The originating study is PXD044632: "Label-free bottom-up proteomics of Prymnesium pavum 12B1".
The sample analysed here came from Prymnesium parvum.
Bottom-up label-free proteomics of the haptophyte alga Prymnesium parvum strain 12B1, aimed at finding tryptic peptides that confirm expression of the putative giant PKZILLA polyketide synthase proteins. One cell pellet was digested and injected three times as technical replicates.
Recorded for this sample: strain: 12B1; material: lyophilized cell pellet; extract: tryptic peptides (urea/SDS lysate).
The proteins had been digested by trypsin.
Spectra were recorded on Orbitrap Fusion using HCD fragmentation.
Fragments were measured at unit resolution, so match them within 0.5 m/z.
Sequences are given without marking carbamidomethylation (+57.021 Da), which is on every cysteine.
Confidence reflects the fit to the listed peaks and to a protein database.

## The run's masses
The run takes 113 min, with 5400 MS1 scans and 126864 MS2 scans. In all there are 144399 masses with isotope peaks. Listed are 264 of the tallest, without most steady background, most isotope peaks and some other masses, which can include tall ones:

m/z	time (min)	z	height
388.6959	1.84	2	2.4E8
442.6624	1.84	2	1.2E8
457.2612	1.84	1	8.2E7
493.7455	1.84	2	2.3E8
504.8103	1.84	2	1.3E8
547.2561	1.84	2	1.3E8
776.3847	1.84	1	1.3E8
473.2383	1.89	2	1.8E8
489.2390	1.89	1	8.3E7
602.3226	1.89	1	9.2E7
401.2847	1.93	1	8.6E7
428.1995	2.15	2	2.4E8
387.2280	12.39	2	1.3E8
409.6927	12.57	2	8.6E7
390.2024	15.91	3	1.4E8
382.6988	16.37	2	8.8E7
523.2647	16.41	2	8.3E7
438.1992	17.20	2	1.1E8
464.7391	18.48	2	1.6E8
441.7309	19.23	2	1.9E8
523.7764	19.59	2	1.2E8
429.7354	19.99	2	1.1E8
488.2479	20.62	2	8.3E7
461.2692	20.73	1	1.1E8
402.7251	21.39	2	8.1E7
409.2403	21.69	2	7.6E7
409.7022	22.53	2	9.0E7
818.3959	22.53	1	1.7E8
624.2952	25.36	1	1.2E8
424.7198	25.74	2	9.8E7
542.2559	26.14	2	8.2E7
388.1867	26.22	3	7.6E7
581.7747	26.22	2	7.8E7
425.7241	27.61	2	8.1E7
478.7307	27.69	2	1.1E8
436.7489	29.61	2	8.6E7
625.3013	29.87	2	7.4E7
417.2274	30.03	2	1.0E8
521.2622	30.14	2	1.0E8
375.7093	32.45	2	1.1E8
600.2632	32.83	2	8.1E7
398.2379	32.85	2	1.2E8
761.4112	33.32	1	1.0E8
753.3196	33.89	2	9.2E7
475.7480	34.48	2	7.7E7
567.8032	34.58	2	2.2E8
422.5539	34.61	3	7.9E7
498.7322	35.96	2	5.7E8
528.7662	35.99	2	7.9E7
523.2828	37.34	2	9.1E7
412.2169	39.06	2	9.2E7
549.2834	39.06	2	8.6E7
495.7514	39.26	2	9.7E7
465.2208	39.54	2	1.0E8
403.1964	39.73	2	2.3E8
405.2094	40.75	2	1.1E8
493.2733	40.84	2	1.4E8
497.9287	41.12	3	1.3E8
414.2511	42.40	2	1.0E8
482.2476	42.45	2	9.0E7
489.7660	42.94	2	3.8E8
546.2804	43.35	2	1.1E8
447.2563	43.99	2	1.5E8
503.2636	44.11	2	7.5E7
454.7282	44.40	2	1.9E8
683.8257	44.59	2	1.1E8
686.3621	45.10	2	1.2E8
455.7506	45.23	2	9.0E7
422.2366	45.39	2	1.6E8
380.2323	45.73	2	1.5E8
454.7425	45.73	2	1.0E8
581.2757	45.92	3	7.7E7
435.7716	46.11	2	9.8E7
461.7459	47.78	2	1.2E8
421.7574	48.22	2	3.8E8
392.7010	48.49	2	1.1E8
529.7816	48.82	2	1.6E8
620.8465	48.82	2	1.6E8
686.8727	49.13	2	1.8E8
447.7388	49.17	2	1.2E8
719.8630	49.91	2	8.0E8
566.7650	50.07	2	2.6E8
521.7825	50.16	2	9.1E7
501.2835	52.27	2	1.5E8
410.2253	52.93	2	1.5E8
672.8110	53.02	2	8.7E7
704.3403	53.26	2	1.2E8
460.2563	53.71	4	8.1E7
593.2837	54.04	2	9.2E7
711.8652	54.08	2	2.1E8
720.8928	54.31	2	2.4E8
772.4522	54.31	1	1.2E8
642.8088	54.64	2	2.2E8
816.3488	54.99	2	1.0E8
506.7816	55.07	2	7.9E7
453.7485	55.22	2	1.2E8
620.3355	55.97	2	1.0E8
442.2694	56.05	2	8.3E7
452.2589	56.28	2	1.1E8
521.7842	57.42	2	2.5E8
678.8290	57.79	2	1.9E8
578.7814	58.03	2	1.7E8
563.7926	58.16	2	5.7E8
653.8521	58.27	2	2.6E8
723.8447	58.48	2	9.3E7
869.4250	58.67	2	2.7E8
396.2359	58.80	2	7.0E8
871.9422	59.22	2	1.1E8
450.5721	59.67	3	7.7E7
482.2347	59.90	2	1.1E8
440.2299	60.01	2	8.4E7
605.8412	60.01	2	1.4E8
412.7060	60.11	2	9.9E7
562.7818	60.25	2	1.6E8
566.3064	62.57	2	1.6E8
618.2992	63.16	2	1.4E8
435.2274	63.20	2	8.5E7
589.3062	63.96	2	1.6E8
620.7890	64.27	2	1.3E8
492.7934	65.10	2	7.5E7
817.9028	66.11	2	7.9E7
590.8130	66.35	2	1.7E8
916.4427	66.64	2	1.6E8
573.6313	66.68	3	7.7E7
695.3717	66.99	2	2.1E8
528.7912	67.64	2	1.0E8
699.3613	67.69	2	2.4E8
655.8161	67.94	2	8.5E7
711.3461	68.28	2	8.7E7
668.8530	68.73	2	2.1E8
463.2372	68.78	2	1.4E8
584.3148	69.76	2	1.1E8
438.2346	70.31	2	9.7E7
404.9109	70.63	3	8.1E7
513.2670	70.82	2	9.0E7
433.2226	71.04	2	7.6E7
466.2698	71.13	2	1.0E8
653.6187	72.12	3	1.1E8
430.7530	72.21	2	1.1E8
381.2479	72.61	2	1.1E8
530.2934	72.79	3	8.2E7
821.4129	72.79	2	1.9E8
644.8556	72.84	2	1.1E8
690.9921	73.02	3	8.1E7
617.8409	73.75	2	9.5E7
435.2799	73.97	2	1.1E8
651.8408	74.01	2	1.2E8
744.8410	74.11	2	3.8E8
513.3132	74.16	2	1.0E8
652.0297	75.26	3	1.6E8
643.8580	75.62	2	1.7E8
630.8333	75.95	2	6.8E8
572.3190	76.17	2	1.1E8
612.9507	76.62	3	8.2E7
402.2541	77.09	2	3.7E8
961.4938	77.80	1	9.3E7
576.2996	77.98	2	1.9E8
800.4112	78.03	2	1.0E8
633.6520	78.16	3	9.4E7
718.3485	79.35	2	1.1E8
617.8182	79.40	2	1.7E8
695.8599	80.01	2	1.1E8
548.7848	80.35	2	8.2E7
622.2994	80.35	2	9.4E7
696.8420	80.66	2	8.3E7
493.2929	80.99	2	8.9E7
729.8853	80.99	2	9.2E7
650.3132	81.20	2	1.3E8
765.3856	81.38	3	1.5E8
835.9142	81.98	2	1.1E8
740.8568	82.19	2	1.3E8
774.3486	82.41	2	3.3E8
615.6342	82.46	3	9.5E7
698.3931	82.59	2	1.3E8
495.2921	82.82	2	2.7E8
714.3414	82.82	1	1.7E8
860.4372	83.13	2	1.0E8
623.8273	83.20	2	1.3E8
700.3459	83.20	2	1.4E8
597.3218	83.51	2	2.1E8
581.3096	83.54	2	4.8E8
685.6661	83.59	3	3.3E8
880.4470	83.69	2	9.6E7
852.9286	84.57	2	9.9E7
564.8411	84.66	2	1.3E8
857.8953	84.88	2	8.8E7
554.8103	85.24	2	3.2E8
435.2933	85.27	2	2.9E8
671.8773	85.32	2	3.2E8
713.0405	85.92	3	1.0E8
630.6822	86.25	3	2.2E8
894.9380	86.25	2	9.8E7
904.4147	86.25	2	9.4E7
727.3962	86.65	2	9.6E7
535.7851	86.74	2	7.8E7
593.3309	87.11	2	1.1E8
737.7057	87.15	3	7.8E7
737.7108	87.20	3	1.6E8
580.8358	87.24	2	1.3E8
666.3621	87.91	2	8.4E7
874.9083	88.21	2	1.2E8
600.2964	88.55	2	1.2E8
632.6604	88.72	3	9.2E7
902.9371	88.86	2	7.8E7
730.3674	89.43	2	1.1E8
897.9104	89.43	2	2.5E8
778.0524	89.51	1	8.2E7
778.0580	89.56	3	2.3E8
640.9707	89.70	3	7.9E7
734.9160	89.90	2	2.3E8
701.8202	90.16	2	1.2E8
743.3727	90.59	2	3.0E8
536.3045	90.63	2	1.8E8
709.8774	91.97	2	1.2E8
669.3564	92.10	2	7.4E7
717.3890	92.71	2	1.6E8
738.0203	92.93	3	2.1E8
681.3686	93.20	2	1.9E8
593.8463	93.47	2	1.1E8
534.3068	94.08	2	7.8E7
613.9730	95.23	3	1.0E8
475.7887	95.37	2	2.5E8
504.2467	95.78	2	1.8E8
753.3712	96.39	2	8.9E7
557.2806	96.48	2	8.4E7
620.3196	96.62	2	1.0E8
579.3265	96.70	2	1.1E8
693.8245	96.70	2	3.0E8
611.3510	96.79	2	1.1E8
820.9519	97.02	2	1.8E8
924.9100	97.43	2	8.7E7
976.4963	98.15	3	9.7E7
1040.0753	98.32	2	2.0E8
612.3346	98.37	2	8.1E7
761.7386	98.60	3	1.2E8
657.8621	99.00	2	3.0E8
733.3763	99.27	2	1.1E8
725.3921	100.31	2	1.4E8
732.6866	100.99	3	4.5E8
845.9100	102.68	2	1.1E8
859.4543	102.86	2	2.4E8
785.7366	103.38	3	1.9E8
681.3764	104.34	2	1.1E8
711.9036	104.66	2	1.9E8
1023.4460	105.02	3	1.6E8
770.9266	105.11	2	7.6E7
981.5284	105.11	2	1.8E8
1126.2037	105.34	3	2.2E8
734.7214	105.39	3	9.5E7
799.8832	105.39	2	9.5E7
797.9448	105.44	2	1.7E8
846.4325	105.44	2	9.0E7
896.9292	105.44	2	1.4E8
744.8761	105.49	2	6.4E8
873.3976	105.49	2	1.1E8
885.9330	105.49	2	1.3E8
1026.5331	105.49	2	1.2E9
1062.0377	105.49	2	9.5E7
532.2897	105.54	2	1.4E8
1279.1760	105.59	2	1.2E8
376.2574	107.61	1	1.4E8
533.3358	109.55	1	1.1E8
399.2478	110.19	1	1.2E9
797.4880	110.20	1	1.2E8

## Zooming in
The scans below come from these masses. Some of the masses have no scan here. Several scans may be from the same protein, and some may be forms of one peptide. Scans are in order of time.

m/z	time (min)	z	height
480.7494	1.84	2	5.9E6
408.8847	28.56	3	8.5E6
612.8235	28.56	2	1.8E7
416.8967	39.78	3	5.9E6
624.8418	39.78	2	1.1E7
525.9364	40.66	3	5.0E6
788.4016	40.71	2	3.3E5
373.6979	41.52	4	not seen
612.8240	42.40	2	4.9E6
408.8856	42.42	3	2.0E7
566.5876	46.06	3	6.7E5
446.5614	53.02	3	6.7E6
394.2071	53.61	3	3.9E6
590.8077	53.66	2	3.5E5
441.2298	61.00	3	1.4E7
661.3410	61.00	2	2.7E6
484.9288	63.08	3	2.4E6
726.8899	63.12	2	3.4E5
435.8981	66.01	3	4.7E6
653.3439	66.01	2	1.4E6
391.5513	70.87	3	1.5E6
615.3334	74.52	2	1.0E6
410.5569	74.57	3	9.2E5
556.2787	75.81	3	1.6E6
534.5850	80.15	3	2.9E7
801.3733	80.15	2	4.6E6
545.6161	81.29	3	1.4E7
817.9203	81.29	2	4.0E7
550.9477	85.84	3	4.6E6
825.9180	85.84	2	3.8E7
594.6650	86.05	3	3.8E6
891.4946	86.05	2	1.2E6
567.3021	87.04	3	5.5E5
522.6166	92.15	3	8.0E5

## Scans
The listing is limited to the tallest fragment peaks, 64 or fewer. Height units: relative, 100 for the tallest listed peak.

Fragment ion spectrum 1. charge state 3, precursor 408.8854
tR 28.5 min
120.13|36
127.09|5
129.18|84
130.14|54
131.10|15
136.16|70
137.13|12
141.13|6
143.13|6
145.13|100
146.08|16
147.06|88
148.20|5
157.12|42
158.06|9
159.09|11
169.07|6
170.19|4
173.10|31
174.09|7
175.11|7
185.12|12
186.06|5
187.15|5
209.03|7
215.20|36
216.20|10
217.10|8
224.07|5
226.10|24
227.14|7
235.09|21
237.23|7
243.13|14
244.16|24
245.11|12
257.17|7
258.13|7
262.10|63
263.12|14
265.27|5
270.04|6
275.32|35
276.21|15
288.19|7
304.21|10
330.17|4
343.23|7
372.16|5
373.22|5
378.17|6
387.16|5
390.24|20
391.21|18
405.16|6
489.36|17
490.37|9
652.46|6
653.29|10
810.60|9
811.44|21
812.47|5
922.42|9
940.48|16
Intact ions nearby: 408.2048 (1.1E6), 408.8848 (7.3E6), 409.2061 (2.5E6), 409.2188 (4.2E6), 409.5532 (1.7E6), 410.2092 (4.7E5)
Assignments:
mz,ion
145.13,a2
147.06,y1
129.18,y1-H2O
136.16,imm Y
275.32,y2
173.10,b2
390.24,y3
489.36,y4
810.60,y7
922.42,y8-NH3 or a9
257.17,y2-H2O
652.46,y5
373.22,y3-NH3
372.16,y3-H2O
Interpretation: TAIEGTYVDKK
Confidence in the match: confident
Protein: Small ribosomal subunit protein uS17 (AB1Y20_013317, A0AB34IKV7)

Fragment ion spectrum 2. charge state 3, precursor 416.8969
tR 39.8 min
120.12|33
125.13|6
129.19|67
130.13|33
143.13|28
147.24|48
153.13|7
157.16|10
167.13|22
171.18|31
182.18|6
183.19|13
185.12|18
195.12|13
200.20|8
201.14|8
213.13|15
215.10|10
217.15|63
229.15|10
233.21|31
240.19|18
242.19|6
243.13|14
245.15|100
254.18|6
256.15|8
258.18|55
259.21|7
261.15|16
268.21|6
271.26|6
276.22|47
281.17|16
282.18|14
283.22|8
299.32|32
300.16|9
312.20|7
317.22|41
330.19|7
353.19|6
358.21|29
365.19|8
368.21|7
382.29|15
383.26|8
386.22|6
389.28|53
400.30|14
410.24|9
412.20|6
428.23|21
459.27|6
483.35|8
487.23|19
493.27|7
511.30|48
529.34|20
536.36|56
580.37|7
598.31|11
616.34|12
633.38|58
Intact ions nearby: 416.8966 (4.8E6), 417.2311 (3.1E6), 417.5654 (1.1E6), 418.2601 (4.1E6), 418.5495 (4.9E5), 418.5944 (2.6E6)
Assignments:
mz,ion
129.19,y1-H2O
633.38,y5
536.36,y4
389.28,y3
147.24,y1
276.22,y2
317.22,y5++
120.12,imm F
299.32,b3
428.23,b4
529.34,b5
487.23,b9++
400.30,a4
195.12,y3++
183.19,b2-NH3
616.34,b6
410.24,b4-H2O
200.20,b2
256.15,b5-H2O++
182.18,b2-H2O
271.26,a3
Interpretation: KAVETSPFIEK
Confidence in the match: confident
Protein: Histidine kinase/HSP90-like ATPase domain-containing protein (AB1Y20_015933, A0AB34K262)

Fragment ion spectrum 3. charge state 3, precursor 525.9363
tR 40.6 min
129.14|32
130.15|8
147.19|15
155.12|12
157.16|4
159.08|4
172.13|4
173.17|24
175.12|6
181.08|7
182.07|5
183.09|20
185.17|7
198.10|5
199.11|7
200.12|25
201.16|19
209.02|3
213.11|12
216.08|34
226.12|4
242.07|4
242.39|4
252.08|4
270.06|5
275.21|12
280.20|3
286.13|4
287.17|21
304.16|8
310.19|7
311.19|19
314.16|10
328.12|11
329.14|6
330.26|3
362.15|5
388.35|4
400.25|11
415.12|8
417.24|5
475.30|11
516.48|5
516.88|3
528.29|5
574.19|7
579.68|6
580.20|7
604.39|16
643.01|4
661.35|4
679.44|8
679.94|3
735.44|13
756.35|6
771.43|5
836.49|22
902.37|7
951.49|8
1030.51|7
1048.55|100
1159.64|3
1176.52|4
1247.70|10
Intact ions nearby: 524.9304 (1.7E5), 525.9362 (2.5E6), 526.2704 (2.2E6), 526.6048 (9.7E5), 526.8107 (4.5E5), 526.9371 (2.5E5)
Assignments:
mz,ion
1048.55,y9
129.14,y1-H2O
173.17,a2
836.49,y7
183.09,b2-H2O
311.19,b3-H2O
604.39,y5
147.19,y1
735.44,y6
275.21,y2
475.30,y4
400.25,b4
1247.70,y11
951.49,y8
1030.51,y9-H2O
528.29,b5
388.35,y3
1176.52,y10
1159.64,y10-NH3
Interpretation: LSQAQPDTMESLKK
Confidence in the match: confident
Protein: AP-2 complex subunit alpha (AB1Y20_018415, A0AB34JRK4)

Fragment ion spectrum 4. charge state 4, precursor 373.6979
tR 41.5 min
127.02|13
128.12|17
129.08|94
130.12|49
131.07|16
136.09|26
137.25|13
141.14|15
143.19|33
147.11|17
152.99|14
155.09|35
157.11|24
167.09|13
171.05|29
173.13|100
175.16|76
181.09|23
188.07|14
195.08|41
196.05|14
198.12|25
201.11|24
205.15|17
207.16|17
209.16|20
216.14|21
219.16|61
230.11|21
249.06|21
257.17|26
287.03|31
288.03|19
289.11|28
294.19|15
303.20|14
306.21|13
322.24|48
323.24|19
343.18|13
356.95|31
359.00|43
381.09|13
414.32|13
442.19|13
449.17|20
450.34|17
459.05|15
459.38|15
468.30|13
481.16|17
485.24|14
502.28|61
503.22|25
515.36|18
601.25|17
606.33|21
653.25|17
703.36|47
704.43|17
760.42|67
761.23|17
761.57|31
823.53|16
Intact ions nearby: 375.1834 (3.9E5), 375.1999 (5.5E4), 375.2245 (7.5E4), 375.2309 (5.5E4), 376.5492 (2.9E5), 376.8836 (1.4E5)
Assignments: none made
Interpretation: unidentified

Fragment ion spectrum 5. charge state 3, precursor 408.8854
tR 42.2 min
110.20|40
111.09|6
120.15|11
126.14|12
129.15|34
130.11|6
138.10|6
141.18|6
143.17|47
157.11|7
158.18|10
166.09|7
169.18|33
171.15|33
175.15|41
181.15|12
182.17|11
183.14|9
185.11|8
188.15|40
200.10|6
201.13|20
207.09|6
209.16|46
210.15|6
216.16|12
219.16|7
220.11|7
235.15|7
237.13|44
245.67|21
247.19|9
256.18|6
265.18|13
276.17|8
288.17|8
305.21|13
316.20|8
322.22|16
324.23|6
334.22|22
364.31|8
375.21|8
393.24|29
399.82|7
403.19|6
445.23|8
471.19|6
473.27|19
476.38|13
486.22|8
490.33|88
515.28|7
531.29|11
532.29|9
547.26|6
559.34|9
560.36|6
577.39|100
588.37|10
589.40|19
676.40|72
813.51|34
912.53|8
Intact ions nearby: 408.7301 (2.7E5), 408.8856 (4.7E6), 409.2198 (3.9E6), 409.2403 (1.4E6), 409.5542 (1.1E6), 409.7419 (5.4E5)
Assignments:
mz,ion
577.39,y5
490.33,y4
676.40,y6
175.15,y1
188.15,a2
110.20,imm H
813.51,y7
393.24,y3
245.67,y4++
473.27,y4-NH3
322.22,y2
305.21,y2-NH3 or y8+++
216.16,b2
531.29,b5-H2O
120.15,imm F
158.18,y1-NH3
559.34,y5-H2O
375.21,y3-H2O
912.53,y8
Interpretation: NTPVHVSPAFR
Confidence in the match: confident
Protein: Small ribosomal subunit protein uS17 (AB1Y20_013317, A0AB34IKV7)

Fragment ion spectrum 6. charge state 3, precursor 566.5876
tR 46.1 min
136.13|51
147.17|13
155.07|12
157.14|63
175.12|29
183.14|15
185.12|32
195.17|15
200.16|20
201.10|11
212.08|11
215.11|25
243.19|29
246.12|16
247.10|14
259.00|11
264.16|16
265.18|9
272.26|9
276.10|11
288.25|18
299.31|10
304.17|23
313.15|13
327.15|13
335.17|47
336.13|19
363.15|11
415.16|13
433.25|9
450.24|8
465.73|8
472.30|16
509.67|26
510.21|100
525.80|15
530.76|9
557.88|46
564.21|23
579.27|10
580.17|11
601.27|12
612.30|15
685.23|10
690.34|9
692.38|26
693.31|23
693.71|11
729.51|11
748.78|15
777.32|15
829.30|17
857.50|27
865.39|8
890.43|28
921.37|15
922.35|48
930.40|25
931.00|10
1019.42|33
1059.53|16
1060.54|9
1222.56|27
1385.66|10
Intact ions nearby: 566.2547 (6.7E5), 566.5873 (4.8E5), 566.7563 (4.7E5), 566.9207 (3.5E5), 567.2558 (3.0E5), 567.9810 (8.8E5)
Assignments:
mz,ion
157.14,a2 or y1-H2O
136.13,imm Y
185.12,b2
175.12,y1
1222.56,y9
692.38,y5
930.40,y7
304.17,y2
564.21,y4
829.30,y6
1059.53,y8
415.16,y6++ or y3-H2O
313.15,b3
1385.66,y10
433.25,y3
1060.54,y8 iso1
465.73,y7++
Interpretation: LAQYYETHQMEER
Confidence in the match: confident
Protein: AP complex subunit sigma (AB1Y20_003708, A0AB34J7R1)

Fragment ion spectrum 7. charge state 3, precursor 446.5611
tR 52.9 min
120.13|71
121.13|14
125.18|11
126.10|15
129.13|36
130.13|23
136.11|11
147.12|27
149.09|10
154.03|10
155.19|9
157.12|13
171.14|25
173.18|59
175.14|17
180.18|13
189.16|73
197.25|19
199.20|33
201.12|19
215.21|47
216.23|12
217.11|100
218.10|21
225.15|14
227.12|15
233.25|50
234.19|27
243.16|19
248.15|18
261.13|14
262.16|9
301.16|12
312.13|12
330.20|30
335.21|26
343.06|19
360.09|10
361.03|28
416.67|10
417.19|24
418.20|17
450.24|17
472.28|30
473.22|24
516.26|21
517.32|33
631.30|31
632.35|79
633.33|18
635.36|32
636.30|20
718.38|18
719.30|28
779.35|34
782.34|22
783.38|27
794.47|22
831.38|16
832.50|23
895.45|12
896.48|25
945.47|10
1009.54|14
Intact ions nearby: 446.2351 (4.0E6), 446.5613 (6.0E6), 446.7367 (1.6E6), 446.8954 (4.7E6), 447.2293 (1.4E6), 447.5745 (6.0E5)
Assignments:
mz,ion
173.18,a2
129.13,y1-H2O
635.36,y5
330.20,b3
472.28,y4
147.12,y1
335.21,y3
782.34,y6
201.12,b2
248.15,y2
895.45,y7
136.11,imm Y
Interpretation: LSELLM[Oxidation]YHSTK
Confidence in the match: confident
Protein: Histidine kinase/HSP90-like ATPase domain-containing protein (AB1Y20_015933, A0AB34K262)

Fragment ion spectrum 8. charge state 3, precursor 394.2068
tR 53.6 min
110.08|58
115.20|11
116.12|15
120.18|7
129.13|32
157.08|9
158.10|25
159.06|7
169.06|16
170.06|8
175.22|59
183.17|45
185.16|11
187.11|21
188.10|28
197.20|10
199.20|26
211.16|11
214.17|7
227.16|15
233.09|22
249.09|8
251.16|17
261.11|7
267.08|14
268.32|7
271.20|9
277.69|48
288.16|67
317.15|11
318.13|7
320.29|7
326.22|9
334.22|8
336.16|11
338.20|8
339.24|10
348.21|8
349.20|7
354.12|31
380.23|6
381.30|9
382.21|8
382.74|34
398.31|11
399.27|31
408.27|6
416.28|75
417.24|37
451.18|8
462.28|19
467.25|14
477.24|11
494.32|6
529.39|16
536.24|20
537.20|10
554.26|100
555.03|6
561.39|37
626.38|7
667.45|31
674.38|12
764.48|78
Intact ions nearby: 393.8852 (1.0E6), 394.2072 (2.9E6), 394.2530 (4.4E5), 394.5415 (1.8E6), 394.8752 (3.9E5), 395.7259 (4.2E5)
Assignments:
mz,ion
554.26,y4
764.48,y6 or b7
288.16,y2
175.22,y1
110.08,imm H
277.69,y4++
382.74,y6++ or b7++
399.27,b4-H2O or y3-H2O
667.45,y5
158.10,y1-NH3
233.09,a2
536.24,y4-H2O
157.08,y1-H2O
271.20,y2-NH3
334.22,y5++
261.11,b2
Interpretation: MEGVPLHEIR
Confidence in the match: confident
Protein: Phospholipase B-like (AB1Y20_003905, A0AB34J7W7)

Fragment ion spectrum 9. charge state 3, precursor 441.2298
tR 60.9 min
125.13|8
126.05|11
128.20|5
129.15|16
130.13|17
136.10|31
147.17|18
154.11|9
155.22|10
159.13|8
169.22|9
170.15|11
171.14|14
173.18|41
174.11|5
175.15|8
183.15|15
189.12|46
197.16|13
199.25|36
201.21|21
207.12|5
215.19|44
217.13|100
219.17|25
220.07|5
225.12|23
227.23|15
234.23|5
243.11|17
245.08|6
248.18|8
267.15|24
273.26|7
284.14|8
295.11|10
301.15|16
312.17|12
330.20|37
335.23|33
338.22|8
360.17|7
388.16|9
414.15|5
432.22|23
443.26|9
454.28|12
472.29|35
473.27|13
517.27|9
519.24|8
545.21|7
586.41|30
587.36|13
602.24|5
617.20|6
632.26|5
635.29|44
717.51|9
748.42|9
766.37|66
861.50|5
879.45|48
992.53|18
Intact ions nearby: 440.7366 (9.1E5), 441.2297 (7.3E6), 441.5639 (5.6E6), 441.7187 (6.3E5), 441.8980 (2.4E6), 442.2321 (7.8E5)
Against scan 7, this peptide measures about 15.99 Da lighter. The peaks in common include scan 7's b2, b3, y1, y2, y3, y4 and y5. Shifted by that mass: scan 7's y6 to 766.37, y7 to 879.45.
Assignments:
mz,ion
766.37,y6
879.45,y7
635.29,y5
173.18,a2
330.20,b3
472.29,y4
335.23,y3
136.10,imm Y
201.21,b2
992.53,y8
147.17,y1
130.13,y1-NH3
129.15,y1-H2O
183.15,b2-H2O
473.27,y4 iso1
454.28,y4-H2O
312.17,b3-H2O
748.42,y6-H2O
443.26,b4
248.18,y2
861.50,y7-H2O
Interpretation: LSELLMYHSTK
Confidence in the match: confident
Protein: Histidine kinase/HSP90-like ATPase domain-containing protein (AB1Y20_015933, A0AB34K262)

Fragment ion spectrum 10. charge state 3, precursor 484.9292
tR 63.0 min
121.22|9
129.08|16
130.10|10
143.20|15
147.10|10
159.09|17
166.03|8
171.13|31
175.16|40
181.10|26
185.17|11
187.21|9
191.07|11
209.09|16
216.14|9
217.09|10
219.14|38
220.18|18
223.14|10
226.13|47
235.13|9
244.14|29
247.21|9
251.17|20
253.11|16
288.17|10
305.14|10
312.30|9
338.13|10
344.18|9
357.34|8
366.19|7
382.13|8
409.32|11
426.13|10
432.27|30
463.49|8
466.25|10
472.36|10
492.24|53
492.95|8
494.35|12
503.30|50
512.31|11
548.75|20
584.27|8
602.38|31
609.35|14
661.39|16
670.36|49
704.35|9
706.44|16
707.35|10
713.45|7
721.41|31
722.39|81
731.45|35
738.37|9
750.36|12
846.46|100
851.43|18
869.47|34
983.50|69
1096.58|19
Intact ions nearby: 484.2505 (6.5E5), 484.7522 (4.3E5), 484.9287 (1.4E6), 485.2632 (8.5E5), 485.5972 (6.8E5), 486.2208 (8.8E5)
Assignments:
mz,ion
846.46,y8
722.39,b7
983.50,y9
492.24,y9++
503.30,y5
670.36,y13++
175.16,y1
731.45,y7
602.38,y6
171.13,b2
432.27,y4
548.75,y10++
1096.58,y10
851.43,b8
661.39,y13-H2O++
143.20,a2
426.13,b8++
288.17,y2
704.35,b7-H2O
584.27,y6-H2O
713.45,y7-H2O
Interpretation: IGSVLHDEVAGSLR
Confidence in the match: confident
Protein: Uncharacterized protein (AB1Y20_005371, A0AB34J5M2)

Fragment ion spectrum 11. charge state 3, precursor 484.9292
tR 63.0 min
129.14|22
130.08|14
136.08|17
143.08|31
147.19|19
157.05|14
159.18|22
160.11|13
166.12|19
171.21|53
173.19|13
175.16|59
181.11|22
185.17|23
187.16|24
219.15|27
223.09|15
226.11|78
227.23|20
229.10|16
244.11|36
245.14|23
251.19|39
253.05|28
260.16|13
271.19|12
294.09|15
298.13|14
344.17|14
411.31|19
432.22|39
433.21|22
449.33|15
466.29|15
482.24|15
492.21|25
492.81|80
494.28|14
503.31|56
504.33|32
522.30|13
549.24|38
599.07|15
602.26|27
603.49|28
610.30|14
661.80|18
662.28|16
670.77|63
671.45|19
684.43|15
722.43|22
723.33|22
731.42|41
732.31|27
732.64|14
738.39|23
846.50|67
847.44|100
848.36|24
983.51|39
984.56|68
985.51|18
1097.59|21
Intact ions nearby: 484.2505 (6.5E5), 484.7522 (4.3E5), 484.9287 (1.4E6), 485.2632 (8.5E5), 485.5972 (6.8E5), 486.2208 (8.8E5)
Same precursor as scan 10 and at about the same time. The peaks in common include scan 10's y5, y6, y7, y8, y9, y9++, y10++ and y13++.
Assignments:
mz,ion
846.50,y8
670.77,y13++
175.16,y1
503.31,y5
171.21,b2
731.42,y7
432.22,y4
983.51,y9
549.24,y10++
143.08,a2
602.26,y6
492.21,y9++
722.43,b7
271.19,y2-NH3
Interpretation: IGSVLHDEVAGSLR
Confidence in the match: confident
Protein: Uncharacterized protein (AB1Y20_005371, A0AB34J5M2)

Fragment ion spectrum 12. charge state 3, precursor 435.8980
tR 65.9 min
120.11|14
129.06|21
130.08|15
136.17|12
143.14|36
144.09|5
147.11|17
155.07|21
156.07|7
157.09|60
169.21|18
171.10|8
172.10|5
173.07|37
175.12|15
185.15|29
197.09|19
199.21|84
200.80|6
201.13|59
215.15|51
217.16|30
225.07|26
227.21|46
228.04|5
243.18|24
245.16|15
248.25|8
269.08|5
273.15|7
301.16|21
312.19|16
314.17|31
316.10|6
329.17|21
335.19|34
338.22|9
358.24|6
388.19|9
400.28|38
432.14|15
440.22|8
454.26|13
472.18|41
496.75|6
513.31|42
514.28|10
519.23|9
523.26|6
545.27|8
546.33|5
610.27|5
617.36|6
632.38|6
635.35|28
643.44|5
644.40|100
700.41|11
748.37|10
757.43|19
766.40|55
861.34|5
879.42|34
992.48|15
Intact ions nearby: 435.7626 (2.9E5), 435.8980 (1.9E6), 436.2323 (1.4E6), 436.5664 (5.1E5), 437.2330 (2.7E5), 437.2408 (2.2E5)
Assignments:
mz,ion
157.09,a2
766.40,y6
472.18,y4
879.42,y7
335.19,y3
314.17,b3
185.15,b2
635.35,y5
129.06,y1-H2O
147.11,y1
992.48,y8
454.26,y4-H2O
136.17,imm Y
748.37,y6-H2O
440.22,y7++
248.25,y2
617.36,y5-H2O
496.75,y8++
861.34,y7-H2O
Interpretation: LAELLMYHSTK
Confidence in the match: confident
Protein: a variant or close relative of Histidine kinase/HSP90-like ATPase domain-containing protein (AB1Y20_015933, A0AB34K262)

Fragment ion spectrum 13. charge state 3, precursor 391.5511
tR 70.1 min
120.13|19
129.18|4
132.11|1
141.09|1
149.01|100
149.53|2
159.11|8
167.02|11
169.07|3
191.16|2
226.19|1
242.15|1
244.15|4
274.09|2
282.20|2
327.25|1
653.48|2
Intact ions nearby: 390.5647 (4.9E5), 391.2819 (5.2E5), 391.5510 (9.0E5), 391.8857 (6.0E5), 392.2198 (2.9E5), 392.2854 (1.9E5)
Assignments:
mz,ion
120.13,imm F
159.11,imm W
129.18,y1-H2O
244.15,y2
191.16,a2
653.48,y6
Interpretation: FADWPALKPK
Confidence in the match: tentative
Protein: Glutathione transferase (AB1Y20_001821, A0AB34K9P9), if the peptide is right

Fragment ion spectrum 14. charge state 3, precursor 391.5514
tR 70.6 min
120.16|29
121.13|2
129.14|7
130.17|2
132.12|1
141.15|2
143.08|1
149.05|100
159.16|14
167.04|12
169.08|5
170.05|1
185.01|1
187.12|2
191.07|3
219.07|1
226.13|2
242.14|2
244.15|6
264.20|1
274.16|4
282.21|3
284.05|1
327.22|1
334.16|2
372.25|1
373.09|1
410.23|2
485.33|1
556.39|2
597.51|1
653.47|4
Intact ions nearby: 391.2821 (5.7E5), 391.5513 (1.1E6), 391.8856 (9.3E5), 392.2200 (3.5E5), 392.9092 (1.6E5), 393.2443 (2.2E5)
Assignments:
mz,ion
120.16,imm F
159.16,imm W
129.14,y1-H2O
244.15,y2
653.47,y6
191.07,a2
556.39,y5
Interpretation: FADWPALKPK
Confidence in the match: confident
Protein: Glutathione transferase (AB1Y20_001821, A0AB34K9P9)

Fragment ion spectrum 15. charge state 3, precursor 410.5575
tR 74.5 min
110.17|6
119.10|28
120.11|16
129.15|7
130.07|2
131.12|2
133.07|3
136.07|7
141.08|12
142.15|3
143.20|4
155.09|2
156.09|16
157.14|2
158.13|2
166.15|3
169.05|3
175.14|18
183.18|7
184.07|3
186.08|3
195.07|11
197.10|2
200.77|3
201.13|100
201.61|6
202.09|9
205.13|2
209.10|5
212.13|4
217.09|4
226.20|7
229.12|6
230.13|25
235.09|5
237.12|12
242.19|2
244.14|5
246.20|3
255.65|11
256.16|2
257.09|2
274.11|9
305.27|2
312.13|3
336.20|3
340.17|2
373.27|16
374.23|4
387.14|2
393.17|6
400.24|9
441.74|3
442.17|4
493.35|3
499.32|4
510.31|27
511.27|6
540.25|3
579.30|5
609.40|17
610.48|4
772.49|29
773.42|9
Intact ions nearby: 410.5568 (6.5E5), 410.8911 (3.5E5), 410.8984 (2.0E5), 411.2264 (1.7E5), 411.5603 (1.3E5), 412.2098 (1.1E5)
Assignments:
mz,ion
201.13,a2
772.49,y6
510.31,y4
175.14,y1
609.40,y5
373.27,y3
255.65,y4++
773.42,y6 iso1
274.11,y2
136.07,imm Y
229.12,b2
511.27,y4 iso1
110.17,imm H
610.48,y5 iso1
374.23,y3 iso1
493.35,y4-NH3
312.13,b3-H2O
Interpretation: DITQYVHVVR
Confidence in the match: confident
Protein: RNA helicase (AB1Y20_023078, A0AB34JG25)

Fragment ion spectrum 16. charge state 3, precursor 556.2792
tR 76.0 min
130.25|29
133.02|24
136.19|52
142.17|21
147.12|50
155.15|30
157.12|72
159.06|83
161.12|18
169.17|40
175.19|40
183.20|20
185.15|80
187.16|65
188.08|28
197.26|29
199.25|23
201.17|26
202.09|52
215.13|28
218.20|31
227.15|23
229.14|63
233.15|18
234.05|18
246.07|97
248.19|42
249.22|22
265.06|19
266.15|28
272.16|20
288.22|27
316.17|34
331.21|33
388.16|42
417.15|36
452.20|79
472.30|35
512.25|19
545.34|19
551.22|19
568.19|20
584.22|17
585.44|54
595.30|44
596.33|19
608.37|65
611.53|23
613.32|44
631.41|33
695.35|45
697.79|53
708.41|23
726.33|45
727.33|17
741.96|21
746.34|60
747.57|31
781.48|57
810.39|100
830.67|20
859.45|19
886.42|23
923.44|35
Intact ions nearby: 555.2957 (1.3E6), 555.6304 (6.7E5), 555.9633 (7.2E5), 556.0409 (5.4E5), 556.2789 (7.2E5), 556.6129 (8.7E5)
Assignments:
mz,ion
810.39,y8
452.20,y4
608.37,y6 or b12++
202.09,b2
147.12,y1
695.35,y7
613.32,b6-H2O
248.19,y2
417.15,b4
923.44,y9
316.17,b3
631.41,b6
288.22,a3
512.25,b5-H2O
551.22,y5
Interpretation: SNNTLTIIDSGVGM[Oxidation]TK
Confidence in the match: confident
Protein: Histidine kinase/HSP90-like ATPase domain-containing protein (AB1Y20_015933, A0AB34K262)

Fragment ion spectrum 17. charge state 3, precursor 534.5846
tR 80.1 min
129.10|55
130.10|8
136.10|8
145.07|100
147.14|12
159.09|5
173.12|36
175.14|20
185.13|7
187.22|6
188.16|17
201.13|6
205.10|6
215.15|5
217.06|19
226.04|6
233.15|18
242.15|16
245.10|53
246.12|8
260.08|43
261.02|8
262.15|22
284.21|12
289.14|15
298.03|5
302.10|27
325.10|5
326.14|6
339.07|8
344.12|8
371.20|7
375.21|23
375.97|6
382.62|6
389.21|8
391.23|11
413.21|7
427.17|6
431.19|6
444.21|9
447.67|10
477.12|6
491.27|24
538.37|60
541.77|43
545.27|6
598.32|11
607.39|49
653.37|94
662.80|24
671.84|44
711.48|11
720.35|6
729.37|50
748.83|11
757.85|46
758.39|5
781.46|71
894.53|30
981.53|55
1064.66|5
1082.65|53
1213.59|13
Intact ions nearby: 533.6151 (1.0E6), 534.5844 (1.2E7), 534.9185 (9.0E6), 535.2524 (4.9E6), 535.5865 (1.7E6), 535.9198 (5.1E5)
Assignments:
mz,ion
145.07,b2
653.37,y5
781.46,y6
538.37,y4
981.53,y8
245.10,y2-NH3
1082.65,y9
729.37,y12++
607.39,y10++
757.85,y13++
671.84,y11++
260.08,b3
541.77,y9++
894.53,y7
491.27,y8++
375.21,y3
262.15,y2
175.14,y1
188.16,y3++
242.15,b3-H2O
1213.59,y10
391.23,y6++
748.83,y13-H2O++
598.32,y10-H2O++
447.67,y7++
389.21,b4
136.10,imm Y
371.20,b4-H2O
720.35,y12-H2O++
Interpretation: SGDEMTSLKDYISR
Confidence in the match: confident
Protein: Histidine kinase/HSP90-like ATPase domain-containing protein (AB1Y20_015933, A0AB34K262)

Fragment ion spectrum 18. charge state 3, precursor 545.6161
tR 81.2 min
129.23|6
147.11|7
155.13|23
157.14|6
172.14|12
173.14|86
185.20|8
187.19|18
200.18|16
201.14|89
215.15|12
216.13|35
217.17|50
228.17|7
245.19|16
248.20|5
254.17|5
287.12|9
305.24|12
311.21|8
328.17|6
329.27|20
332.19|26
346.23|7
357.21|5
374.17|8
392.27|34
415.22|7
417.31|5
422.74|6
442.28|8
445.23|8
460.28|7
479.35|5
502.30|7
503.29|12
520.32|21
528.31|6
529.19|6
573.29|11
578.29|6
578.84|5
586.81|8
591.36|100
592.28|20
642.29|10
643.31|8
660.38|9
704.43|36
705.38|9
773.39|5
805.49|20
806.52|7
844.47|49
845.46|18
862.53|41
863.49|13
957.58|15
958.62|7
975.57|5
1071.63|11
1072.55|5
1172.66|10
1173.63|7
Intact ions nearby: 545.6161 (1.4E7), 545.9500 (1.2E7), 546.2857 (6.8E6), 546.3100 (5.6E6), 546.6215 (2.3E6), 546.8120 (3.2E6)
Assignments:
mz,ion
591.36,y6
201.14,b2
173.14,a2
862.53,y9
704.43,y7
392.27,y4
332.19,b3
520.32,y5
805.49,y8
592.28,y6 iso1
957.58,y10-H2O
863.49,y9 iso1
305.24,y3
503.29,y5-NH3
573.29,y6-H2O
1071.63,y11-H2O
1172.66,y12-H2O
642.29,b6-H2O
705.38,y7 iso1
660.38,b6
374.17,y4-H2O
445.23,b4
147.11,y1
958.62,y10-H2O iso1
806.52,y8 iso1
502.30,y5-H2O
422.74,y9-H2O++
129.23,y1-H2O
528.31,b5-H2O
248.20,y2
417.31,a4
975.57,y10
479.35,y10-H2O++
773.39,b7
1072.55,y11-H2O iso1
Interpretation: AEMITNLGTIAQSGTK
Confidence in the match: confident
Protein: Histidine kinase/HSP90-like ATPase domain-containing protein (AB1Y20_015933, A0AB34K262)

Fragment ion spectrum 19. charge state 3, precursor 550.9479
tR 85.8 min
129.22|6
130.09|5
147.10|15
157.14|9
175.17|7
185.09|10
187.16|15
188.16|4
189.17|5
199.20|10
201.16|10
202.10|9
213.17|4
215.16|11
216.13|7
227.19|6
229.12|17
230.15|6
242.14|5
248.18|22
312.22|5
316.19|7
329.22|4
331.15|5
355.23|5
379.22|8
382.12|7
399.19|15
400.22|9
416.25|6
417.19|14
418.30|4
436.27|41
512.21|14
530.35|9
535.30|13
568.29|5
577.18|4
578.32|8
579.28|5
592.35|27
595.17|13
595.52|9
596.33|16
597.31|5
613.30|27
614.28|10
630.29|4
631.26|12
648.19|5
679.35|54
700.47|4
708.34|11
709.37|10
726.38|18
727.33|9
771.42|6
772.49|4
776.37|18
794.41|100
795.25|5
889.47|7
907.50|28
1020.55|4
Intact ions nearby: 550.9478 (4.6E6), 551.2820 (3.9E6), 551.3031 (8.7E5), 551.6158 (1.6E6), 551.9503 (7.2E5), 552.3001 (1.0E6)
Against scan 16, the neutral mass is about 15.99 Da lighter. Shared peaks include that scan's b3, b4, b6, y1 and y2. Shifted by that mass: that scan's y4 to 436.27, y5 to 535.30, y7 to 679.35, y8 to 794.41, y9 to 907.50.
Assignments:
mz,ion
794.41,y8
679.35,y7
436.27,y4
907.50,y9
613.30,b6-H2O
592.35,y6
248.18,y2
726.38,b7-H2O
776.37,y8-H2O
147.10,y1
399.19,b4-H2O
417.19,b4
512.21,b5-H2O
535.30,y5
631.26,b6
185.09,b2-NH3
727.33,b7-H2O iso1
530.35,b5 or b10++
379.22,y3
316.19,b3
889.47,y9-H2O
129.22,y1-H2O
795.25,y8 iso1
1020.55,y10
Interpretation: SNNTLTIIDSGVGMTK
Confidence in the match: confident
Protein: Histidine kinase/HSP90-like ATPase domain-containing protein (AB1Y20_015933, A0AB34K262)

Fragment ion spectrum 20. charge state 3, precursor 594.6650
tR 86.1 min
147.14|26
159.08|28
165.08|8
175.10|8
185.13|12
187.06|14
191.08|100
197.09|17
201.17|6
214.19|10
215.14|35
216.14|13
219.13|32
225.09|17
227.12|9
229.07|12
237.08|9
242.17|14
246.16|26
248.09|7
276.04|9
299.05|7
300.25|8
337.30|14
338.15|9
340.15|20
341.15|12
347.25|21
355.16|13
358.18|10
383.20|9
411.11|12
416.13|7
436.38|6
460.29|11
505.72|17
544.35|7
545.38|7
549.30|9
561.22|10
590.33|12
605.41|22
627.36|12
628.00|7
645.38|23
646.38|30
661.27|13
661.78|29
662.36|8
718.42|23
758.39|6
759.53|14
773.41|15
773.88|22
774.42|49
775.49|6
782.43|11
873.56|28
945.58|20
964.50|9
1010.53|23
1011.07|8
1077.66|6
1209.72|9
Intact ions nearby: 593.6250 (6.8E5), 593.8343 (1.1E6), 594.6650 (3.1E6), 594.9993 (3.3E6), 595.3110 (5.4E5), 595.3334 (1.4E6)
Assignments:
mz,ion
191.08,a2
774.42,y7
219.13,b2
661.78,y12++
873.56,y8
246.16,y2
147.14,y1
718.42,y13++
1010.53,y9
605.41,y11++
347.25,b3
505.72,y9++
661.27,y6
627.36,b6-NH3
590.33,y5
782.43,y14++
460.29,b4
358.18,y3-NH3
1209.72,y11
545.38,a5
201.17,b2-H2O
775.49,y7 iso1
Interpretation: AFQLLAQHVLASQEVK
Confidence in the match: confident
Protein: Uncharacterized protein (AB1Y20_014324, A0AB34IFX8)

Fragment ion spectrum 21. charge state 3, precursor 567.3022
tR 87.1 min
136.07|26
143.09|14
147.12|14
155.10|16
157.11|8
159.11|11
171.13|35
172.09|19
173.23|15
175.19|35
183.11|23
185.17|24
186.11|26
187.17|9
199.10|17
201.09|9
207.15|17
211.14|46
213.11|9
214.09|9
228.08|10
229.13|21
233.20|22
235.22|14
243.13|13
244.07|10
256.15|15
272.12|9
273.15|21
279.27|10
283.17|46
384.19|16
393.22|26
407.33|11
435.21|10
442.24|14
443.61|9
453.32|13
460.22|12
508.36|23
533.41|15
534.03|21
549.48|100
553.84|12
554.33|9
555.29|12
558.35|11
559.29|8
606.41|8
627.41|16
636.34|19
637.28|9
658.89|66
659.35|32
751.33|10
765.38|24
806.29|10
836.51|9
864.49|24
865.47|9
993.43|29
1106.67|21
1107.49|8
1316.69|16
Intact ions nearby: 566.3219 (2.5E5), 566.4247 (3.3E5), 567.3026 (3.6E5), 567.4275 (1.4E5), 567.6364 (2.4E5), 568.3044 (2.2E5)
Assignments:
mz,ion
658.89,y11++
175.19,y1
171.13,a2
993.43,y8
393.22,y3
765.38,y6
864.49,y7
508.36,y4
229.13,y2-NH3
1106.67,y9
636.34,y5
199.10,b2
1316.69,y11
384.19,b4
256.15,b3
553.84,y9++
228.08,a3
751.33,y13++
836.51,b8
865.47,y7 iso1
637.28,y5 iso1
157.11,y1-H2O
1107.49,y9 iso1
Interpretation: TPGQPLIEVEKDFAR
Confidence in the match: confident
Protein: Calcineurin-like phosphoesterase domain-containing protein (AB1Y20_000128, A0AB34K414)

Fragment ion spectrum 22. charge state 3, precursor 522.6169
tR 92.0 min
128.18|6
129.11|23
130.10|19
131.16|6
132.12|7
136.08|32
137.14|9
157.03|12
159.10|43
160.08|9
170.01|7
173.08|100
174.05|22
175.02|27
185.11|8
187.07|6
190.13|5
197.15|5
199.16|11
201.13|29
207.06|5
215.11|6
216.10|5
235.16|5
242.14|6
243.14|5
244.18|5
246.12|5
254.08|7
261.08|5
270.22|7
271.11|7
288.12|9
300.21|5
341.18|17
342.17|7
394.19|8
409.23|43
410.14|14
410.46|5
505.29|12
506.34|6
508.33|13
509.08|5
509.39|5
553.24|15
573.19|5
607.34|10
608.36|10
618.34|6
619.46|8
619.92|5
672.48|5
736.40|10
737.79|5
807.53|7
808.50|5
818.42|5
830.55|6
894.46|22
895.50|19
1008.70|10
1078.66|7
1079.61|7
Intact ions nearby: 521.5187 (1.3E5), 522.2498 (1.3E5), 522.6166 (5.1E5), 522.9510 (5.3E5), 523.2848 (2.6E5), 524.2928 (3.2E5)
Assignments:
mz,ion
173.08,a2
409.23,y3
159.10,imm W
201.13,b2
175.02,y1
894.46,y8
410.14,y3 iso1
508.33,y4
157.03,y1-H2O or y2++
736.40,y6
607.34,y5
1078.66,y10
807.53,y7
830.55,b8
672.48,b6
Interpretation: TVWTALSAEVVPHR
Confidence in the match: confident
Protein: AP-2 complex subunit alpha (AB1Y20_018415, A0AB34JRK4)

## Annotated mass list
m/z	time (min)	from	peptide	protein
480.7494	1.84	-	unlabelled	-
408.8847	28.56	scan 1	TAIEGTYVDKK	Small ribosomal subunit protein uS17 (A0AB34IKV7)
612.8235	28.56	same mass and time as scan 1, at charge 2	TAIEGTYVDKK	Small ribosomal subunit protein uS17 (A0AB34IKV7)
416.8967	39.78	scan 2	KAVETSPFIEK	Histidine kinase/HSP90-like ATPase domain-containing protein (A0AB34K262)
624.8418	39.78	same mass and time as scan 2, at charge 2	KAVETSPFIEK	Histidine kinase/HSP90-like ATPase domain-containing protein (A0AB34K262)
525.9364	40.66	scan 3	LSQAQPDTMESLKK	AP-2 complex subunit alpha (A0AB34JRK4)
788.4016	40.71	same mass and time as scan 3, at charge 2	LSQAQPDTMESLKK	AP-2 complex subunit alpha (A0AB34JRK4)
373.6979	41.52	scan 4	unlabelled	-
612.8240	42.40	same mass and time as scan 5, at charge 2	NTPVHVSPAFR	Small ribosomal subunit protein uS17 (A0AB34IKV7)
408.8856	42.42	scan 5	NTPVHVSPAFR	Small ribosomal subunit protein uS17 (A0AB34IKV7)
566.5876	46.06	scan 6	LAQYYETHQMEER	AP complex subunit sigma (A0AB34J7R1)
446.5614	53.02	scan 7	LSELLM[Oxidation]YHSTK	Histidine kinase/HSP90-like ATPase domain-containing protein (A0AB34K262)
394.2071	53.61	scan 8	MEGVPLHEIR	Phospholipase B-like (A0AB34J7W7)
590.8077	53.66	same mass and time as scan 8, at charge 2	MEGVPLHEIR	Phospholipase B-like (A0AB34J7W7)
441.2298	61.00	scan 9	LSELLMYHSTK	Histidine kinase/HSP90-like ATPase domain-containing protein (A0AB34K262)
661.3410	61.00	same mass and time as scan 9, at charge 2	LSELLMYHSTK	Histidine kinase/HSP90-like ATPase domain-containing protein (A0AB34K262)
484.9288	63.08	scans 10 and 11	IGSVLHDEVAGSLR	Uncharacterized protein (A0AB34J5M2)
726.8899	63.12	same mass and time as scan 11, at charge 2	IGSVLHDEVAGSLR	Uncharacterized protein (A0AB34J5M2)
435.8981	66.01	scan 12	LAELLMYHSTK	a variant or close relative of Histidine kinase/HSP90-like ATPase domain-containing protein (A0AB34K262)
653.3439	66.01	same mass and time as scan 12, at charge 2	LAELLMYHSTK	a variant or close relative of Histidine kinase/HSP90-like ATPase domain-containing protein (A0AB34K262)
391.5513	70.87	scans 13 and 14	FADWPALKPK	Glutathione transferase (A0AB34K9P9)
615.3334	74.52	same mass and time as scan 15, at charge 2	DITQYVHVVR	RNA helicase (A0AB34JG25)
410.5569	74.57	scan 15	DITQYVHVVR	RNA helicase (A0AB34JG25)
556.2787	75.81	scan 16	SNNTLTIIDSGVGM[Oxidation]TK	Histidine kinase/HSP90-like ATPase domain-containing protein (A0AB34K262)
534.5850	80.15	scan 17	SGDEMTSLKDYISR	Histidine kinase/HSP90-like ATPase domain-containing protein (A0AB34K262)
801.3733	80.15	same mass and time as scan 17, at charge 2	SGDEMTSLKDYISR	Histidine kinase/HSP90-like ATPase domain-containing protein (A0AB34K262)
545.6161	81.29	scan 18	AEMITNLGTIAQSGTK	Histidine kinase/HSP90-like ATPase domain-containing protein (A0AB34K262)
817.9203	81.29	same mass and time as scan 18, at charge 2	AEMITNLGTIAQSGTK	Histidine kinase/HSP90-like ATPase domain-containing protein (A0AB34K262)
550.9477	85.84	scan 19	SNNTLTIIDSGVGMTK	Histidine kinase/HSP90-like ATPase domain-containing protein (A0AB34K262)
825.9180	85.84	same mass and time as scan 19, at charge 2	SNNTLTIIDSGVGMTK	Histidine kinase/HSP90-like ATPase domain-containing protein (A0AB34K262)
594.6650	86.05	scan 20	AFQLLAQHVLASQEVK	Uncharacterized protein (A0AB34IFX8)
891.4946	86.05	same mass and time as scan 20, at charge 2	AFQLLAQHVLASQEVK	Uncharacterized protein (A0AB34IFX8)
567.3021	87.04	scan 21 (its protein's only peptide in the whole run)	TPGQPLIEVEKDFAR	Calcineurin-like phosphoesterase domain-containing protein (A0AB34K414) (rests on one peptide)
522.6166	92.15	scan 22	TVWTALSAEVVPHR	AP-2 complex subunit alpha (A0AB34JRK4)

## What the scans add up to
- Scans 1 and 5: 2 peptides of Small ribosomal subunit protein uS17 (AB1Y20_013317, A0AB34IKV7). These scans cover residues 55-65 and 114-124 of its 164 residues.
- Scans 2, 7, 9, 12, 16, 17, 18 and 19: 6 peptides of Histidine kinase/HSP90-like ATPase domain-containing protein (AB1Y20_015933, A0AB34K262) or of its close relatives.
- Scans 3 and 22: 2 peptides of AP-2 complex subunit alpha (AB1Y20_018415, A0AB34JRK4). These scans cover residues 346-359 and 473-486 of its 987 residues.